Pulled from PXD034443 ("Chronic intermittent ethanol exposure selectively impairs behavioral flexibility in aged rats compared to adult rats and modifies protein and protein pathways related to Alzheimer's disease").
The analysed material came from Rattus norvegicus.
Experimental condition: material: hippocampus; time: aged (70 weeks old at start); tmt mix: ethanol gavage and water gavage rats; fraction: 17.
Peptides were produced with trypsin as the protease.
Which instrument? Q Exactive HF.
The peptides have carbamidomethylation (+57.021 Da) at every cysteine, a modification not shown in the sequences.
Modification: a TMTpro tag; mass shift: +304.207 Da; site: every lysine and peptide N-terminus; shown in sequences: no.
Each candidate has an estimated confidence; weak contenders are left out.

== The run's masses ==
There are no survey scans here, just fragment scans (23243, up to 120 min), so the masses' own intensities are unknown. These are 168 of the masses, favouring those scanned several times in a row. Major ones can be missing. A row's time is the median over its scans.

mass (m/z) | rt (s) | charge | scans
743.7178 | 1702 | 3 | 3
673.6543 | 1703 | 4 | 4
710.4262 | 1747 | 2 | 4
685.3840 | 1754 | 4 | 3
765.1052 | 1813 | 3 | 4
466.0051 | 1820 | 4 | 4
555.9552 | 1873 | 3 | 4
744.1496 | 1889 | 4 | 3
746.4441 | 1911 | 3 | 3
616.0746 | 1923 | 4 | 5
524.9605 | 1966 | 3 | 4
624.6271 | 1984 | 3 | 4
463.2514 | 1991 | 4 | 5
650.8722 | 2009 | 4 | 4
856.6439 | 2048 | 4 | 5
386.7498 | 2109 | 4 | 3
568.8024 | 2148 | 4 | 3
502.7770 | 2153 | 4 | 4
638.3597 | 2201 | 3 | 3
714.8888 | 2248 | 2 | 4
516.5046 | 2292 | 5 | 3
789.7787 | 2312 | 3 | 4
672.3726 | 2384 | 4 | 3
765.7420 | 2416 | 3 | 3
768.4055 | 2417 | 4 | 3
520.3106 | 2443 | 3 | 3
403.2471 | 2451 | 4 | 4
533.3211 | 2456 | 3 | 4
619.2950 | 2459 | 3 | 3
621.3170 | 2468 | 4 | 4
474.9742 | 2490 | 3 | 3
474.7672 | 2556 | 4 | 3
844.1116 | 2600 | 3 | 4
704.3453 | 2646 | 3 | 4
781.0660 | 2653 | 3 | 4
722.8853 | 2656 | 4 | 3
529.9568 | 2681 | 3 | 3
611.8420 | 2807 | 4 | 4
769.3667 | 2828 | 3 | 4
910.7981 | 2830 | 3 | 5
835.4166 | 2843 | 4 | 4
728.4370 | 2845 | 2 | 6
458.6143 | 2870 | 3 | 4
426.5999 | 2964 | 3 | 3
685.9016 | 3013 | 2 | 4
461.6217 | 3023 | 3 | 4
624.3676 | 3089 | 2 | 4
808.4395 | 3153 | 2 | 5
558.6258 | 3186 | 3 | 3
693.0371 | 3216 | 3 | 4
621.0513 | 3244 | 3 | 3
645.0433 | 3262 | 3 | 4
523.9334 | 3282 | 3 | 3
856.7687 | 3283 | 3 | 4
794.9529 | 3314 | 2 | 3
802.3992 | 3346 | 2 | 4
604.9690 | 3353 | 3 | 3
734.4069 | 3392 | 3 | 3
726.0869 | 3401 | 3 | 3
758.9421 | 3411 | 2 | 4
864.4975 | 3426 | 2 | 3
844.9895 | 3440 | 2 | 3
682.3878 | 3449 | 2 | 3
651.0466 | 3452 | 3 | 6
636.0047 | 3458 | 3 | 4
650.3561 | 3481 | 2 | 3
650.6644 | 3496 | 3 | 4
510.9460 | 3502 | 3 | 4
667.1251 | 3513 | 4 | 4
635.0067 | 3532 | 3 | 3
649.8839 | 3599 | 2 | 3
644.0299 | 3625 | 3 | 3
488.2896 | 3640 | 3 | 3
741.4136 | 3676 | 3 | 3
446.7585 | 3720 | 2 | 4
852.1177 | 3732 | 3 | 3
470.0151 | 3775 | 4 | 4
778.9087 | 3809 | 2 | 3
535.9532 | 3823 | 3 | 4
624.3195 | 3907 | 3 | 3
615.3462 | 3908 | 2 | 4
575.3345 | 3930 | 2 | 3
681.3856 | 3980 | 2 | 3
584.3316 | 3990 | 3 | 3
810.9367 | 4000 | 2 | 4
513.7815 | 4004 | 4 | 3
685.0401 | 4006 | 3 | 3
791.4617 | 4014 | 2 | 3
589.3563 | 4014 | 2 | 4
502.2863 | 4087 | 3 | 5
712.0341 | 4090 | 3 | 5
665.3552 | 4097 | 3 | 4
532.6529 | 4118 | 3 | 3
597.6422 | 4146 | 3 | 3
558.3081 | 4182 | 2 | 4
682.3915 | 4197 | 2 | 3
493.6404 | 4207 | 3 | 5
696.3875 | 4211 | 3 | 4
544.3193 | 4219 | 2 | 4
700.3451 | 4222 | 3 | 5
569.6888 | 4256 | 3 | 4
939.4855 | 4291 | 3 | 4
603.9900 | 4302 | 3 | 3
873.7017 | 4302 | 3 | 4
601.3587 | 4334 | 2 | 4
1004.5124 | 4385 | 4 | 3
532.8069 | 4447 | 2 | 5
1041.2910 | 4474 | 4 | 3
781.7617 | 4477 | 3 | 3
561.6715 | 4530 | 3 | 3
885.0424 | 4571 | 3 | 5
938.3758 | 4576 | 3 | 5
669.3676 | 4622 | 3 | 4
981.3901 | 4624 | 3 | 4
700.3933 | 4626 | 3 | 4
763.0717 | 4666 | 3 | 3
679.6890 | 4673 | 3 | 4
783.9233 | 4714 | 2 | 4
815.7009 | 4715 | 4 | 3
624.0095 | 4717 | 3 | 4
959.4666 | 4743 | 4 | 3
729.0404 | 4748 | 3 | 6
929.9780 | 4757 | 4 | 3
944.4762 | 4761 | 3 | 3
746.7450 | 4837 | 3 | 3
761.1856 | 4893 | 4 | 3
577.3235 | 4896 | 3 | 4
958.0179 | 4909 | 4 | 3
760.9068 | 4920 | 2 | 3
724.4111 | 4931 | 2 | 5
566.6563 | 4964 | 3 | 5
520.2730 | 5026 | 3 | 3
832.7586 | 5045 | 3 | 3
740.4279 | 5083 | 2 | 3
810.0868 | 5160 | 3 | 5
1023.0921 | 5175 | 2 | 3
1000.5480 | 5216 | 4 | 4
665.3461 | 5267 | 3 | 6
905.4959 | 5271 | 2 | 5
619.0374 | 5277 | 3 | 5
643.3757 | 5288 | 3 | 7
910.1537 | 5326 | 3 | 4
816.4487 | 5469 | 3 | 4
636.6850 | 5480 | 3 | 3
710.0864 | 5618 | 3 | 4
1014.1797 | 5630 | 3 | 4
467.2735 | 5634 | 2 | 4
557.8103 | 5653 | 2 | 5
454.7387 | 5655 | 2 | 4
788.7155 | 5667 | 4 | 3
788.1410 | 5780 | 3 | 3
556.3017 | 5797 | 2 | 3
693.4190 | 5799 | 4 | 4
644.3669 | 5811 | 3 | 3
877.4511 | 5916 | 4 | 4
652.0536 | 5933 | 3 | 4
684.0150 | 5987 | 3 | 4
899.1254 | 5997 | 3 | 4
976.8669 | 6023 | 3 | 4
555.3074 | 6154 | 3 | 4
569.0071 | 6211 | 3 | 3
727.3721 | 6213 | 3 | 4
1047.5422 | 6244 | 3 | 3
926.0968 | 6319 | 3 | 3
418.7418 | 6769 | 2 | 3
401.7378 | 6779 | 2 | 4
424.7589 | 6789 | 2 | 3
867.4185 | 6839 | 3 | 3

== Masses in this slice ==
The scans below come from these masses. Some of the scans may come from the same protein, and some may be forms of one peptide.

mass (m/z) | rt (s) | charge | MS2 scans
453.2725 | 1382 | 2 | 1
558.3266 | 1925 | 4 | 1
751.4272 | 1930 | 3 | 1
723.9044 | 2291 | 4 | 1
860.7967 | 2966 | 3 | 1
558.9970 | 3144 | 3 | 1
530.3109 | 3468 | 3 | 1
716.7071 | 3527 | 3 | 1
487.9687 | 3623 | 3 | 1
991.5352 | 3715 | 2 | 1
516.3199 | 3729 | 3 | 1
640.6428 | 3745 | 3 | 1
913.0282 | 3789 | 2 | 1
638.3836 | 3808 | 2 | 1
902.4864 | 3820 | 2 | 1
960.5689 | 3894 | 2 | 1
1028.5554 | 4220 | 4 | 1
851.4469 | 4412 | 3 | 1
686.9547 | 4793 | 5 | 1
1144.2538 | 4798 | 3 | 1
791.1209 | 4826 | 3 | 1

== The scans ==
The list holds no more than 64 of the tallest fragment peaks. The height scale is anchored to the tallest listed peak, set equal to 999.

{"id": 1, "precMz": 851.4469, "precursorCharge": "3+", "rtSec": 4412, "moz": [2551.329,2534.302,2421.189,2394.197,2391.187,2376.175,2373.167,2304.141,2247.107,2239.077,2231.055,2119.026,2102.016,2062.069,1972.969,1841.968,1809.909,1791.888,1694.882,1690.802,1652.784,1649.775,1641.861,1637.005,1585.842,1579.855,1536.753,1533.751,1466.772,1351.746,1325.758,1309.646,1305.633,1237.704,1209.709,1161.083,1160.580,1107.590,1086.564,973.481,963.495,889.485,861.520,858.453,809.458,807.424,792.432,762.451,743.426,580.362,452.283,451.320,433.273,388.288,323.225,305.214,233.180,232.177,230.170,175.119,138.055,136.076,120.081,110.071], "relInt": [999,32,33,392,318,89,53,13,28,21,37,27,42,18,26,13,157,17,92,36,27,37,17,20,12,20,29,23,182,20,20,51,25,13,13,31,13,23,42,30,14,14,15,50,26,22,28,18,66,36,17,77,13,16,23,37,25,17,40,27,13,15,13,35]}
Labelled peaks: 120.081: imm. F | 136.076: imm. Y | 305.214: cleaved tag | 451.320: y1 | 452.283: b1 | 580.362: y2 | 743.426: y3 | 792.432: b4-NH3 | 809.458: b4 | 858.453: y4 | 889.485: b5-NH3 | 973.481: y5 | 1086.564: y6 | 1107.590: b7-NH3 | 1209.709: a8 | 1237.704: b8 | 1351.746: b9 | 1466.772: b10 | 1579.855: b11 | 1694.882: b12 | 1791.888: b13-H2O | 1809.909: b13 | 1972.969: b14 | 2102.016: b15
First choice: FSNRPFALNDLDDYEK (99%)

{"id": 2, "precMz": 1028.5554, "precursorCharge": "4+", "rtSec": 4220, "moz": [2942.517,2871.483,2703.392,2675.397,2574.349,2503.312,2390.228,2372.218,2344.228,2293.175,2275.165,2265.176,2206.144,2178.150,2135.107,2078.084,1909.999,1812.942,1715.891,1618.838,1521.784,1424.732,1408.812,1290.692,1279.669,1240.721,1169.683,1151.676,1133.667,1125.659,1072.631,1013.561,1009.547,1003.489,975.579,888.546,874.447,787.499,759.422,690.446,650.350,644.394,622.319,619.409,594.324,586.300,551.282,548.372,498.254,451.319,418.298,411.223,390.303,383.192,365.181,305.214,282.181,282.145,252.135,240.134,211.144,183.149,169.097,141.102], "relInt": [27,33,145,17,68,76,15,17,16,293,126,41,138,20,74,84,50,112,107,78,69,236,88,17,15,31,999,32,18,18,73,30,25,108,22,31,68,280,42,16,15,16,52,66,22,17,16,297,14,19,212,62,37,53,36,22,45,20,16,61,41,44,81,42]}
Labelled peaks: 141.102: internal PA-CO | 169.097: internal PA | 183.149: internal PL-CO | 211.144: internal PL | 240.134: internal PAA | 282.145: internal PPS | 282.181: internal PLA | 305.214: cleaved tag | 383.192: internal PPST | 390.303: a1 | 411.223: internal PLAE | 418.298: b1 | 451.319: y1 | 548.372: y2 | 551.282: internal PPSTPA | 619.409: y3 | 644.394: b3 | 690.446: y4 | 759.422: b4 | 787.499: y5 | 874.447: b5 | 888.546: y6 | 975.579: y7 | 1003.489: b6 | 1072.631: y8 | 1151.676: y9-H2O | 1169.683: y9 | 1240.721: y10 | 1408.812: y12 | 1424.732: b10 | 1521.784: b11 | 1618.838: b12 | 1715.891: b13 | 1812.942: b14 | 1909.999: b15 | 2078.084: b17 | 2135.107: b18 | 2178.150: a19 | 2206.144: b19 | 2265.176: a20 | 2275.165: b20-H2O | 2293.175: b20 | 2372.218: b21-H2O | 2390.228: b21 | 2503.312: b22 | 2574.349: b23 | 2675.397: a24 | 2703.392: b24 | 2871.483: b26 | 2942.517: b27
First choice: LPEDDEPPARPPPPPPAGASPLAEPAAPPSTPAAPK (99%)

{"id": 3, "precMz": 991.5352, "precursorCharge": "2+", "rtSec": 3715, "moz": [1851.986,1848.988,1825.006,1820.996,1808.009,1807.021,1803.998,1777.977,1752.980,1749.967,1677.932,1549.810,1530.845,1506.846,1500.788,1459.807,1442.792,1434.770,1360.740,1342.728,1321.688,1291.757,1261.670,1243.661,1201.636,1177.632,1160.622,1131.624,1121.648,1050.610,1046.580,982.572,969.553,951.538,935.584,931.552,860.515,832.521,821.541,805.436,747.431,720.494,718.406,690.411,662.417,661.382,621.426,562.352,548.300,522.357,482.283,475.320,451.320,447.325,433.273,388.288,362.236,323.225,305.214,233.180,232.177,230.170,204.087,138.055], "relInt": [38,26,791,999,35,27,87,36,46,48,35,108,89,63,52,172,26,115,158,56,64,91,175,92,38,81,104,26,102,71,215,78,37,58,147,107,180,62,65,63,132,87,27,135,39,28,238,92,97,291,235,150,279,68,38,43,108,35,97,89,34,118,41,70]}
Labelled peaks: 305.214: cleaved tag | 433.273: b1 | 482.283: y4 | 548.300: b2 | 661.382: b3 | 690.411: a4 | 718.406: b4 | 805.436: b5 | 951.538: y9 | 1177.632: y11 | 1201.636: b9 | 1321.688: y13 | 1434.770: y14 | 1500.788: b12 | 1549.810: y15
First choice: QDLGSPEGIALDHLGR (90%)

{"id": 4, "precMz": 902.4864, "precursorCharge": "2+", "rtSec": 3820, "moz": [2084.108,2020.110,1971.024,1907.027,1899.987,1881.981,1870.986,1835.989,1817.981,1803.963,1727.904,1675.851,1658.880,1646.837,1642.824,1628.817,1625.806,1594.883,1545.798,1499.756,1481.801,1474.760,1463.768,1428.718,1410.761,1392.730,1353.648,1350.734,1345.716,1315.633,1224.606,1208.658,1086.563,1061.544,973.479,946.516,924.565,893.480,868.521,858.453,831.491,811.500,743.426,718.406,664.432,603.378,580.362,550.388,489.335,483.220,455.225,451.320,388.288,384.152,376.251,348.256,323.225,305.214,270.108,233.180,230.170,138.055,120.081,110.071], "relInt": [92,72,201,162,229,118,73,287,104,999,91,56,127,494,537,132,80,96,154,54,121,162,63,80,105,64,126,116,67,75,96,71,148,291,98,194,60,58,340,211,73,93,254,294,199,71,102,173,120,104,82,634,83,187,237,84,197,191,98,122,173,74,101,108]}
Against scan 1, this peptide measures about 748.36 Da lighter. Recurring here: that scan's y1, y2, y3, y4, y5 and y6. Moved by the same mass: that scan's b8 to 489.335 (b2 here), b9 to 603.378 (b3 here), b10 to 718.406 (b4 here), b11 to 831.491 (b5 here), b12 to 946.516 (b6 here).
Labelled peaks: 305.214: cleaved tag | 348.256: a1 | 376.251: b1 | 451.320: y1 | 489.335: b2 | 580.362: y2 | 603.378: b3 | 718.406: b4 | 743.426: y3 | 831.491: b5 | 858.453: y4 | 893.480: precursor-H2O++ | 946.516: b6 | 973.479: y5 | 1061.544: b7 | 1086.563: y6 | 1224.606: b8 | 1315.633: y8 | 1353.648: b9 | 1428.718: y9 | 1803.963: precursor
First choice: ALNDLDDYEK (99%)

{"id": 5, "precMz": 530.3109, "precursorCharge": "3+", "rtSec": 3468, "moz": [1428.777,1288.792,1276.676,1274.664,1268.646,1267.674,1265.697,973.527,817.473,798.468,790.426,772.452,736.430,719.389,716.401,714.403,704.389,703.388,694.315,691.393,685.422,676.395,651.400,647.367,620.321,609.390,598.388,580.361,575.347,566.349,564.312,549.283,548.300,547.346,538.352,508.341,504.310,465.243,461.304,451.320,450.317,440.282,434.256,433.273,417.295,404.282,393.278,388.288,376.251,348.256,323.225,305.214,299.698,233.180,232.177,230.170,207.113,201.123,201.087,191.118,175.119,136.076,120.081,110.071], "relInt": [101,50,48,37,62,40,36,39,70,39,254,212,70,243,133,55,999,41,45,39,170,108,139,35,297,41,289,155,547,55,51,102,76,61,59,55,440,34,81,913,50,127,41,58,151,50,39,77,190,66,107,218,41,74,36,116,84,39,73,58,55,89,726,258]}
Labelled peaks: 120.081: imm. F | 201.087: internal AE | 201.123: internal LS | 299.698: y2++ | 305.214: cleaved tag | 348.256: a1 | 376.251: b1 | 451.320: y1 | 504.310: b2 | 547.346: a3 | 575.347: b3 | 598.388: y2 | 676.395: a4 | 685.422: y3 | 704.389: b4 | 772.452: y4 | 817.473: b5 | 973.527: b7-H2O
First choice: AQAELSSFK (99%)

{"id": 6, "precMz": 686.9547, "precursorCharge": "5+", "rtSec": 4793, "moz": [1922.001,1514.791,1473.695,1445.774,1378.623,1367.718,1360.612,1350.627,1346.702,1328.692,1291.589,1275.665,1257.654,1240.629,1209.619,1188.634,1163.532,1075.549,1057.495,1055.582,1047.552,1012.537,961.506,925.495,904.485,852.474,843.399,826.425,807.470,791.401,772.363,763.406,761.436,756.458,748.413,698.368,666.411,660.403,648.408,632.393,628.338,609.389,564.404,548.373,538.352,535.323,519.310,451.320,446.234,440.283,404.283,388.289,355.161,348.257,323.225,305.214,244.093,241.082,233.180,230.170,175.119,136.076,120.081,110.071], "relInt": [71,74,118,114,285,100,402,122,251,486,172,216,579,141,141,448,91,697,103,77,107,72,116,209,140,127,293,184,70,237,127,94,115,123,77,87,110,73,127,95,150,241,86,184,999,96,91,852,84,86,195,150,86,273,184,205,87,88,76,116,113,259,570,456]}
Labelled peaks: 110.071: imm. H | 136.076: imm. Y | 244.093: internal NE | 305.214: cleaved tag | 451.320: y1 | 538.352: y2 | 609.389: y3 | 628.338: b3 | 763.406: a4 | 791.401: b4 | 852.474: y5 | 904.485: b5 | 961.506: b6 | 1047.552: a7 | 1075.549: b7 | 1188.634: b8 | 1257.654: b9-H2O | 1275.665: b9 | 1328.692: b10-H2O | 1346.702: b10 | 1445.774: b11 | 1514.791: b12-H2O
First choice: EHGYLGNLSAVSSSEGTIEETLNEASK (99%)

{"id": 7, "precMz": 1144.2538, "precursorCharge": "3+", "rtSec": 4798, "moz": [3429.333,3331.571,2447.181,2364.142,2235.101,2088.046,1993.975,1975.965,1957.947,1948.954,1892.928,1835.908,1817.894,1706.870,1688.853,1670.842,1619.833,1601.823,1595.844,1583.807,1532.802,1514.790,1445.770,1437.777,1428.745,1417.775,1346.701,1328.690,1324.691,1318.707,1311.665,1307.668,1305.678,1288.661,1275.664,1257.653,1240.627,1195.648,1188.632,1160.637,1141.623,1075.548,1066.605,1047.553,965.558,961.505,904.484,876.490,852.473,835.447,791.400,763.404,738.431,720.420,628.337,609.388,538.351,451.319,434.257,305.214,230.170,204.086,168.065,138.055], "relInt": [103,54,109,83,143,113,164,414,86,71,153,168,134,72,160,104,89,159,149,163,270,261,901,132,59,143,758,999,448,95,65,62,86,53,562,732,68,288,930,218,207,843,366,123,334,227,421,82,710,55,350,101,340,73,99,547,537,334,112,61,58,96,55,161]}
The same neutral mass as scan 6, in a different charge state and at about the same time. Recurring here: that scan's b8, b9, b10, b11, y1, y2, y3 and y5.
Labelled peaks: 305.214: cleaved tag | 434.257: b1 | 451.319: y1 | 538.351: y2 | 609.388: y3 | 628.337: b3 | 720.420: y4-H2O | 738.431: y4 | 763.404: a4 | 791.400: b4 | 835.447: y5-NH3 | 852.473: y5 | 876.490: a5 | 904.484: b5 | 961.505: b6 | 965.558: y6 | 1047.553: a7 | 1066.605: y7 | 1075.548: b7 | 1160.637: a8 | 1188.632: b8 | 1195.648: y8 | 1257.653: b9-H2O | 1275.664: b9 | 1307.668: y9-NH3 | 1311.665: y23-H2O++ | 1318.707: a10 | 1324.691: y9 | 1328.690: b10-H2O | 1346.701: b10 | 1417.775: a11 | 1428.745: b11-NH3 | 1437.777: y10 | 1445.770: b11 | 1514.790: b12-H2O | 1532.802: b12 | 1595.844: y12 | 1601.823: b13-H2O | 1619.833: b13 | 1688.853: b14-H2O | 1706.870: b14 | 1817.894: b15-H2O | 1835.908: b15 | 1892.928: b16 | 1975.965: b17-H2O | 1993.975: b17
First choice: EHGYLGNLSAVSSSEGTIEETLNEASK (99%)

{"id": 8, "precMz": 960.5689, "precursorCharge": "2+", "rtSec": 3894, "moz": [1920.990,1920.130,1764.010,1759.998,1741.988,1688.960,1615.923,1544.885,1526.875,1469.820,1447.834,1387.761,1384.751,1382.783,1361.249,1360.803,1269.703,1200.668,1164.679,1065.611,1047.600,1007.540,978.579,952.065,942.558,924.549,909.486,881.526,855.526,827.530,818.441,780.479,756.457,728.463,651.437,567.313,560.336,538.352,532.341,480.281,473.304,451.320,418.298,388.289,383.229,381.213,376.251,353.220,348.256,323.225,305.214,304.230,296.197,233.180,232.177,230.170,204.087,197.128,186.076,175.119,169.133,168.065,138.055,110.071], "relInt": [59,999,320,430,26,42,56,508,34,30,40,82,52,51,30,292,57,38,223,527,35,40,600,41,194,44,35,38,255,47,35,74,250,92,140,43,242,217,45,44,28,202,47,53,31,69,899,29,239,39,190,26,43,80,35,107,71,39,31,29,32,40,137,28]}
Labelled peaks: 169.133: internal PV-CO | 197.128: internal PV | 296.197: internal PVV | 305.214: cleaved tag | 348.256: a1 | 376.251: b1 | 381.213: internal PSPV | 383.229: internal SPVV | 451.320: y1 | 473.304: b2 | 480.281: internal PSPVV | 532.341: a3 | 538.352: y2 | 560.336: b3 | 567.313: internal PSPVVS | 651.437: y3 | 728.463: a5 | 756.457: b5 | 780.479: y4 | 827.530: a6 | 855.526: b6 | 881.526: y5 | 924.549: b7-H2O | 942.558: b7 | 978.579: y6 | 1047.600: y7-H2O | 1065.611: y7 | 1164.679: y8 | 1269.703: b10 | 1360.803: y10 | 1382.783: b11 | 1447.834: y11 | 1469.820: b12 | 1526.875: y12-H2O | 1544.885: y12 | 1920.130: precursor
First choice: APSPVVSPTELSK (99%)

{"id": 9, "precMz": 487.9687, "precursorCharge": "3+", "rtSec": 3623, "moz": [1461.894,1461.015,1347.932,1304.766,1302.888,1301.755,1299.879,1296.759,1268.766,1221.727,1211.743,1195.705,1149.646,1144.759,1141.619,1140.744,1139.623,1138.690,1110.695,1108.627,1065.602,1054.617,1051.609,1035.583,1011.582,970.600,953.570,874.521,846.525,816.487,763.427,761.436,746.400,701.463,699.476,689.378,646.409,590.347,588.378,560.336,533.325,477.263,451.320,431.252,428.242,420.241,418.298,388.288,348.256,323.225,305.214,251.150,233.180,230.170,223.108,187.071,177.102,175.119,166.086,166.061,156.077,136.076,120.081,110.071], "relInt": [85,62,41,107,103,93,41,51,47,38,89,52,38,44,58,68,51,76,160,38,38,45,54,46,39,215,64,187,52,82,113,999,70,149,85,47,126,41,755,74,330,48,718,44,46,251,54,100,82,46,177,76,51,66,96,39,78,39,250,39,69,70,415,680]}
Labelled peaks: 110.071: imm. H | 251.150: internal LH | 305.214: cleaved tag | 420.241: b1 | 451.320: y1 | 533.325: b2 | 588.378: y2 | 646.409: b3 | 701.463: y3 | 761.436: b4 | 816.487: y4 | 846.525: a5 | 874.521: b5 | 1011.582: b6 | 1461.894: precursor
First choice: DLLDLHK (99%)

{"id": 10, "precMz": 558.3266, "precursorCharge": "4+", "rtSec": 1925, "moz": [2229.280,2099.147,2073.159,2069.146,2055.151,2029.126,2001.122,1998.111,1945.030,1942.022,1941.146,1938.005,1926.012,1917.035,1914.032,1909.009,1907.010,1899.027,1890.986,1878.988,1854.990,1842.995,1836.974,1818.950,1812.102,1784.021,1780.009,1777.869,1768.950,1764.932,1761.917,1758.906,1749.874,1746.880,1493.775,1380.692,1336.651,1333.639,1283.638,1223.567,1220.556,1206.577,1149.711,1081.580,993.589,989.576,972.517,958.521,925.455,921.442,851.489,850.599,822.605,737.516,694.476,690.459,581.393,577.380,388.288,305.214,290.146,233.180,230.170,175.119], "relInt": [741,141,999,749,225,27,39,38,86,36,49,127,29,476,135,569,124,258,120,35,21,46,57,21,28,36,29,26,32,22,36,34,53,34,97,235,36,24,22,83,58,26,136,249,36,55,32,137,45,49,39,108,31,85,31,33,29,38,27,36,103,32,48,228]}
Labelled peaks: 175.119: y1 | 290.146: y2 | 305.214: cleaved tag | 737.516: b1 | 822.605: a2 | 850.599: b2 | 851.489: y4 | 1081.580: y6 | 1149.711: b5 | 1283.638: y8 | 1380.692: y9 | 1493.775: y10 | 1812.102: b8 | 1941.146: b9
First choice: KLPSDTEKEDR (99%)

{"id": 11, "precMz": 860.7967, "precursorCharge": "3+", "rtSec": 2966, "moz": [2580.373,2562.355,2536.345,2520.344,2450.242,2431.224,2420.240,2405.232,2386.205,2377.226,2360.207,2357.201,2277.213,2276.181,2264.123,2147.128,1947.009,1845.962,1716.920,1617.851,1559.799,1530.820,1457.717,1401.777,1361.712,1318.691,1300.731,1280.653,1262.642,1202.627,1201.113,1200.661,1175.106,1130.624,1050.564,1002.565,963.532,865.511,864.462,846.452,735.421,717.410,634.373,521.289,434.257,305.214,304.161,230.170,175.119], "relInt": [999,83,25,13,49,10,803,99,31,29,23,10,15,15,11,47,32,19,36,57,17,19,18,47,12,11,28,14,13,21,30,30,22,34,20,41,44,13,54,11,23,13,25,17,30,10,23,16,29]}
Labelled peaks: 175.119: y1 | 304.161: y2 | 305.214: cleaved tag | 434.257: b1 | 521.289: b2 | 634.373: b3 | 717.410: b4-H2O | 735.421: b4 | 846.452: b5-H2O | 864.462: b5 | 865.511: y4 | 963.532: b6 | 1002.565: y5 | 1050.564: b7 | 1130.624: y6 | 1262.642: b9-H2O | 1280.653: b9 | 1300.731: y8 | 1361.712: b10-H2O | 1401.777: y9 | 1530.820: y10 | 1617.851: y11 | 1716.920: y12 | 1845.962: y13 | 1947.009: y14 | 2147.128: y16 | 2277.213: b15 | 2580.373: precursor
First choice: ESLTEVSETVAQHKEER (99%)

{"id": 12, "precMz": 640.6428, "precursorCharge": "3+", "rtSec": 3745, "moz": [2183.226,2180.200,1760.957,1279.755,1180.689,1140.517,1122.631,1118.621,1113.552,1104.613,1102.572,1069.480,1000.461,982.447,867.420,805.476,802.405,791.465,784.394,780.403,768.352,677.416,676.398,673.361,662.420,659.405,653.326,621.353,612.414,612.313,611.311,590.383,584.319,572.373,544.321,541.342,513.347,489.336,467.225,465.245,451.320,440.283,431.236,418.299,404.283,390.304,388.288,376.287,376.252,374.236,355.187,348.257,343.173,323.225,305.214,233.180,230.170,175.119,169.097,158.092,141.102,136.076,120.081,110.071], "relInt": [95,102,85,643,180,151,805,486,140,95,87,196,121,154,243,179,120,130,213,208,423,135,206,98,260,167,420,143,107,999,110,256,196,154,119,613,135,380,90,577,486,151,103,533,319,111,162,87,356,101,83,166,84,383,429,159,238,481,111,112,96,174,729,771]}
Labelled peaks: 120.081: imm. F | 136.076: imm. Y | 158.092: y1-NH3 | 175.119: y1 | 305.214: cleaved tag | 465.245: b1 | 467.225: y3 | 584.319: a2 | 612.313: b2 | 653.326: y5 | 768.352: y6 | 780.403: b4 | 867.420: y7 | 982.447: y8 | 1069.480: y9 | 1140.517: y10
First choice: CFPAASDVN(deam)SVYER (99%)

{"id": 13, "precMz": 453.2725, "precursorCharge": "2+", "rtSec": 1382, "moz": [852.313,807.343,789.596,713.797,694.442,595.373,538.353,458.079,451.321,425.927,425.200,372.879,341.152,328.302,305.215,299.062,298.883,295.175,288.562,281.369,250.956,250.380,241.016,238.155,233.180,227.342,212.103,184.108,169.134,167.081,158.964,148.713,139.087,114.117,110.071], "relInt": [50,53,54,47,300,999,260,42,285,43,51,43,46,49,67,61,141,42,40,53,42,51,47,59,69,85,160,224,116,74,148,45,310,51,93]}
Labelled peaks: none
First choice: unknown

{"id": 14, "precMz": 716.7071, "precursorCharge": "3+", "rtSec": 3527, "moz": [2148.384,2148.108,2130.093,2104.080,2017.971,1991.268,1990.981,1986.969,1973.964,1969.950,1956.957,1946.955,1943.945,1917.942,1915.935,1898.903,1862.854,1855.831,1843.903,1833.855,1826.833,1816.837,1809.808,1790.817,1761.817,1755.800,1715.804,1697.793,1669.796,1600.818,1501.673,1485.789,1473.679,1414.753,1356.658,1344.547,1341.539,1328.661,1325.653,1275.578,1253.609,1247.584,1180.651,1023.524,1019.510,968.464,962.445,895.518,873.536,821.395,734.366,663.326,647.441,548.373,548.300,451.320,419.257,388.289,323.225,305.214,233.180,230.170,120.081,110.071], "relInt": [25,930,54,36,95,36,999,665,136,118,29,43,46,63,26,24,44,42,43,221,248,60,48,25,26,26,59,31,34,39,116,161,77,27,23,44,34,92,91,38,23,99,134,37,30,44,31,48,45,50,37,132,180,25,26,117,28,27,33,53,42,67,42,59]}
Labelled peaks: 120.081: imm. F | 305.214: cleaved tag | 419.257: b1 | 451.320: y1 | 548.300: b2 | 647.441: y3 | 663.326: b3 | 734.366: b4 | 821.395: b5 | 895.518: y5 | 968.464: b6 | 1180.651: y8 | 1414.753: y10 | 1473.679: a11 | 1485.789: y11 | 1501.673: b11 | 1600.818: y12 | 1669.796: a13 | 1697.793: b13 | 2148.108: precursor
First choice: NEDASFPSTPEPVK, carrying a sodium ion in place of a proton (+21.982 Da) at an undetermined site (90%)

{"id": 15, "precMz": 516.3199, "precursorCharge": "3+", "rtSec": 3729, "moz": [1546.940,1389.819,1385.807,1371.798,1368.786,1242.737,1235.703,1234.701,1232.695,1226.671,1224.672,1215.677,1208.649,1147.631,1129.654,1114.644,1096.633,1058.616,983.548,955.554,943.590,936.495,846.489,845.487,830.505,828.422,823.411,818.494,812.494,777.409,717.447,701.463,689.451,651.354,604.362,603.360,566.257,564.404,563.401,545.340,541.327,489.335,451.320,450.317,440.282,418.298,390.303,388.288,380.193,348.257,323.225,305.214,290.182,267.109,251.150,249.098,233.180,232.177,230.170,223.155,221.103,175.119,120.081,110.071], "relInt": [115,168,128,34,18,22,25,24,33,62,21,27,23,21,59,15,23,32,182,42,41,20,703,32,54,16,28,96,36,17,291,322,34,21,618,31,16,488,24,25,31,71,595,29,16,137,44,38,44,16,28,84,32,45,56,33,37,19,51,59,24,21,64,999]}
Labelled peaks: 110.071: imm. H | 223.155: internal HL-CO | 249.098: internal EH-H2O | 251.150: internal HL | 267.109: internal EH | 305.214: cleaved tag | 380.193: internal LEH | 390.303: a1 | 418.298: b1 | 451.320: y1 | 489.335: b2 | 564.404: y2 | 604.362: b3 | 689.451: a4 | 701.463: y3 | 717.447: b4 | 812.494: y4-H2O | 818.494: a5 | 830.505: y4 | 846.489: b5 | 943.590: y5 | 955.554: a6 | 983.548: b6 | 1058.616: y6 | 1096.633: b7 | 1129.654: y7 | 1546.940: precursor
First choice: IADLEHLK (99%)

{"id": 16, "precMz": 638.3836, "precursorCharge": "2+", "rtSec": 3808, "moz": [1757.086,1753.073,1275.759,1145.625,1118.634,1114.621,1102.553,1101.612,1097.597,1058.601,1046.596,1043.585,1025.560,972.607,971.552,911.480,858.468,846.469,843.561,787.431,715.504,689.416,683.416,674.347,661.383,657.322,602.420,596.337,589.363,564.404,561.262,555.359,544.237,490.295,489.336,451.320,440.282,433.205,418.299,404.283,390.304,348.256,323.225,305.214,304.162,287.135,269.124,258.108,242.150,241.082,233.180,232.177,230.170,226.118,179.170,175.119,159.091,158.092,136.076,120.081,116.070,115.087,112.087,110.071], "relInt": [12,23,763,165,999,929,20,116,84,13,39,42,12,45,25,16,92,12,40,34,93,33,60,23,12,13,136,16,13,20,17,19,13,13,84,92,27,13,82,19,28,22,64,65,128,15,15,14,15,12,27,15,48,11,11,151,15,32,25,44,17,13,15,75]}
Labelled peaks: 112.087: imm. R-NH3 | 158.092: y1-NH3 | 175.119: y1 | 287.135: y2-NH3 | 304.162: y2 | 305.214: cleaved tag | 390.304: a1 | 418.299: b1 | 433.205: y3 | 489.336: b2 | 544.237: y4-NH3 | 561.262: y4 | 602.420: b3 | 657.322: y5-NH3 | 674.347: y5 | 715.504: b4 | 787.431: y6 | 843.561: b5 | 858.468: y7 | 972.607: b6 | 1275.759: precursor
First choice: LALLQEER (99%)

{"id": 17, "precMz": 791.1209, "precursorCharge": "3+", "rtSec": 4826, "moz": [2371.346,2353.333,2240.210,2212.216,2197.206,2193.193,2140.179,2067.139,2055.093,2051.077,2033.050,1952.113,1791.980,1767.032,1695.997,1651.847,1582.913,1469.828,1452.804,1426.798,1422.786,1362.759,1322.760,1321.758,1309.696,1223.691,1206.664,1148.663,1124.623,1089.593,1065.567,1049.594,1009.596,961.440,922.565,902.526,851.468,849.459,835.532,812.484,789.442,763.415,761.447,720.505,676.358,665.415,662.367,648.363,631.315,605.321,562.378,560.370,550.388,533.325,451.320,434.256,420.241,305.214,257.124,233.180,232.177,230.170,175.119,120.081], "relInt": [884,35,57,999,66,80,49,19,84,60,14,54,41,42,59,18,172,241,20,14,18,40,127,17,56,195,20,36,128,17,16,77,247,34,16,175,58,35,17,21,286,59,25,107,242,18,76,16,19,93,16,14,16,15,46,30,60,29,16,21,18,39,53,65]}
Labelled peaks: 120.081: imm. F | 175.119: y1 | 257.124: internal GQA | 305.214: cleaved tag | 420.241: b1 | 605.321: b3 | 648.363: a4 | 676.358: b4 | 720.505: y3 | 761.447: a5 | 789.442: b5 | 835.532: y4 | 902.526: b6 | 922.565: y5 | 1009.596: y6 | 1049.594: b7 | 1124.623: y7 | 1148.663: b8 | 1206.664: y8-NH3 | 1223.691: y8 | 1322.760: y9 | 1362.759: b10 | 1452.804: y10-NH3 | 1469.828: y10 | 1582.913: y11 | 1651.847: b13 | 1695.997: y12 | 1767.032: y13 | 1952.113: y15 | 2067.139: b14-NH3 | 2371.346: precursor
First choice: DGQAIIFVVDSSDKLR (99%)

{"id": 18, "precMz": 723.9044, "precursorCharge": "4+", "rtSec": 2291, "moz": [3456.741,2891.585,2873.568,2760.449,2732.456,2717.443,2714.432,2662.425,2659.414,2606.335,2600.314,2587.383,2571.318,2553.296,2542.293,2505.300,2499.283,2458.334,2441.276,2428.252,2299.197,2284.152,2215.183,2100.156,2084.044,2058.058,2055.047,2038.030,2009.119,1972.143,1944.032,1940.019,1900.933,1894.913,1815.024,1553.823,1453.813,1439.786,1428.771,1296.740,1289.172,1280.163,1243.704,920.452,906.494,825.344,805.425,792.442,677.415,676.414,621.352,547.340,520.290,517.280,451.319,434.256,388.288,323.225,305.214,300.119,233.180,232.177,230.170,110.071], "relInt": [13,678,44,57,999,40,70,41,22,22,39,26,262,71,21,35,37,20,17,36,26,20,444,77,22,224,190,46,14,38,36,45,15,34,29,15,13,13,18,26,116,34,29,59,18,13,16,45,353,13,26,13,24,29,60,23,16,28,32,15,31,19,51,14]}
Labelled peaks: 305.214: cleaved tag | 434.256: b1 | 451.319: y1 | 547.340: b2 | 677.415: y3 | 792.442: y4 | 805.425: b4 | 920.452: b5 | 1439.786: b7 | 1453.813: y7 | 1553.823: b8
First choice: ELEEDSKNKDDPEK (90%)

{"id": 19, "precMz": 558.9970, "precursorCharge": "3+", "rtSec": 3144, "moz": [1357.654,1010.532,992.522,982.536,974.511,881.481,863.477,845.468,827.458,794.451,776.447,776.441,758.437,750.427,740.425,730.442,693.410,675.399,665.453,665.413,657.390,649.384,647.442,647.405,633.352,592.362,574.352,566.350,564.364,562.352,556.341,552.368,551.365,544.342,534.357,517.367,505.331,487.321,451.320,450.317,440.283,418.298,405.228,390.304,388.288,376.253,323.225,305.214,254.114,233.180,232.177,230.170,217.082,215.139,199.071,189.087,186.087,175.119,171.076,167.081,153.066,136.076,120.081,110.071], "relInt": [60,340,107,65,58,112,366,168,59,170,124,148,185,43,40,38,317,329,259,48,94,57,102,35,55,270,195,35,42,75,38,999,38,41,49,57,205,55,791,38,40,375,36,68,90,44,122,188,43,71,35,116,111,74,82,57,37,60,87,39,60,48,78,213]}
Labelled peaks: 171.076: internal ST-H2O | 189.087: internal ST | 199.071: internal SE-H2O | 215.139: internal LT | 217.082: internal SE | 305.214: cleaved tag | 390.304: a1 | 418.298: b1 | 451.320: y1 | 487.321: b2-H2O | 505.331: b2 | 534.357: y2-H2O | 552.368: y2 | 564.364: a3 | 574.352: b3-H2O | 592.362: b3 | 647.442: y3-H2O | 665.413: a4 | 665.453: y3 | 675.399: b4-H2O | 693.410: b4 | 776.447: b5-H2O | 794.451: b5 | 863.477: b6-H2O | 881.481: b6 | 982.536: a7 | 992.522: b7-H2O | 1010.532: b7
First choice: ISSTTSELTK (99%)

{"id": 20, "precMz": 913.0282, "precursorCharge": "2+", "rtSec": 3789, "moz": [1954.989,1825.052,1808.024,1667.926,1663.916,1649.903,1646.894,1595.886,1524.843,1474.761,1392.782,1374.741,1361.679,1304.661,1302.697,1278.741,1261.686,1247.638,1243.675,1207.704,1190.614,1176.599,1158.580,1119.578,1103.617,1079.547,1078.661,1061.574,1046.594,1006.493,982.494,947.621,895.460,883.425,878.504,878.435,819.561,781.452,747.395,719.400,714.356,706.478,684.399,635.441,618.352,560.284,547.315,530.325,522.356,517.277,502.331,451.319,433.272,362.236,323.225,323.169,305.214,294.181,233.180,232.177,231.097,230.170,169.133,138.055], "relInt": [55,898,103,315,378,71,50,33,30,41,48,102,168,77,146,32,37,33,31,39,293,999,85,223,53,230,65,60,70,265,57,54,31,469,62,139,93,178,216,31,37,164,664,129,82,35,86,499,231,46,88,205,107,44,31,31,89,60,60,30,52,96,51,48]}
Labelled peaks: 305.214: cleaved tag | 433.272: b1 | 451.319: y1 | 522.356: y2 | 547.315: b2 | 618.352: b3 | 635.441: y3 | 706.478: y4 | 719.400: a4 | 747.395: b4 | 819.561: y5 | 878.435: b5 | 947.621: y6 | 1006.493: b6 | 1078.661: y7 | 1119.578: b7 | 1190.614: b8 | 1207.704: y8 | 1278.741: y9 | 1374.741: b10 | 1392.782: y10 | 1825.052: precursor
First choice: QNAEMQLAIAK (99%)

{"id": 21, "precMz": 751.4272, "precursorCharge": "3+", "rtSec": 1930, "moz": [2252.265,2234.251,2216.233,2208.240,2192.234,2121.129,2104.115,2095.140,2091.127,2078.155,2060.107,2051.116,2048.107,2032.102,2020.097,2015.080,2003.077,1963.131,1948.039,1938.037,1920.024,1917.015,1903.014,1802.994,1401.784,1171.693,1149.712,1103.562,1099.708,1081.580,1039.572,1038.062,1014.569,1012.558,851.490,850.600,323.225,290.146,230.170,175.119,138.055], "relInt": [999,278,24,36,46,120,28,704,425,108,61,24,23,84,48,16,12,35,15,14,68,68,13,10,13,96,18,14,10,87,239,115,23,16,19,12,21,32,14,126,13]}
Relative to scan 10, this peptide measures about 21.98 Da heavier. Shared peaks include scan 10's b2, y1, y2, y4 and y6. Moved by the same mass: that scan's b5 to 1171.693, b9 to 1963.131.
Labelled peaks: 175.119: y1 | 290.146: y2 | 850.600: b2 | 851.490: y4 | 1039.572: b10++ | 1081.580: y6 | 1171.693: b5 | 1401.784: b7 | 1963.131: b9 | 2078.155: b10 | 2252.265: precursor
First choice: KLPSDTEKEDR, carrying a sodium ion in place of a proton (+21.982 Da) at an undetermined site (90%)

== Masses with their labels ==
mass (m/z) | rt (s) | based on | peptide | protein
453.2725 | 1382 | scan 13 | unlabelled | -
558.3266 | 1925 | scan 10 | KLPSDTEKEDR | Rtn4
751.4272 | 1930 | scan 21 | KLPSDTEKEDR with a sodium ion in place of a proton (+21.982 Da) (unlocalised) | Rtn4
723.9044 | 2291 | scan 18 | ELEEDSKNKDDPEK | Golgb1
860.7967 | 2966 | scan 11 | ESLTEVSETVAQHKEER | Rtn4
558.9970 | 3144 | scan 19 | ISSTTSELTK | Golgb1
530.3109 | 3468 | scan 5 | AQAELSSFK | Golgb1
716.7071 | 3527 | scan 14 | NEDASFPSTPEPVK plus a sodium ion in place of a proton (+21.982 Da), site not determined | Rtn4
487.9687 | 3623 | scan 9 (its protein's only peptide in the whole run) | DLLDLHK | Fibp (rests on one peptide)
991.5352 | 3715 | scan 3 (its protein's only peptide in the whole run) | QDLGSPEGIALDHLGR | Nid1 (rests on one peptide)
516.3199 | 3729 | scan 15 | IADLEHLK | Golgb1
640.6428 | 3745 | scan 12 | CFPAASDVN(deam)SVYER | Shank2
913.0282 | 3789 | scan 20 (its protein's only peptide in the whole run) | QNAEMQLAIAK | Stim2 (rests on one peptide)
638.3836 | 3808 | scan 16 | LALLQEER | Golgb1
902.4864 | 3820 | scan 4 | ALNDLDDYEK | Ttll12
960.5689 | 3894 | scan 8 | APSPVVSPTELSK | Shank2
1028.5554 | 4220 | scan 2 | LPEDDEPPARPPPPPPAGASPLAEPAAPPSTPAAPK | Rtn4
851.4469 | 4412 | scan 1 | FSNRPFALNDLDDYEK | Ttll12
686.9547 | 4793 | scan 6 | EHGYLGNLSAVSSSEGTIEETLNEASK | Rtn4
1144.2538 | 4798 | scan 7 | EHGYLGNLSAVSSSEGTIEETLNEASK | Rtn4
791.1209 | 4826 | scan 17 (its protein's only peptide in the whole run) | DGQAIIFVVDSSDKLR | Arl6 (rests on one peptide)

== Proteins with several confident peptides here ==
- Scans 1 and 4: 2 peptides of Tubulin tyrosine ligase like 12 (Ttll12, D4A1Q9). These scans cover residues 539-554 of its 688 residues.
- Scans 2, 6, 7, 10, 11, 14 and 21: 5 peptides of Reticulon-4 (Rtn4, Q9JK11). These scans cover residues 130-165, 236-262, 421-434, 746-762 and 951-961 of its 1163 residues.
- Scans 5, 15, 16, 18 and 19: 5 peptides of Golgin B1 (Golgb1, G3V6A8). These scans cover residues 1026-1039, 1303-1312, 1359-1366, 1519-1526 and 2050-2058 of its 3228 residues.
- Scans 8 and 12: 2 peptides of SH3 and multiple ankyrin repeat domains protein 2 (Shank2, Q9QX74). These scans cover residues 431-444 and 1332-1344 of its 1474 residues.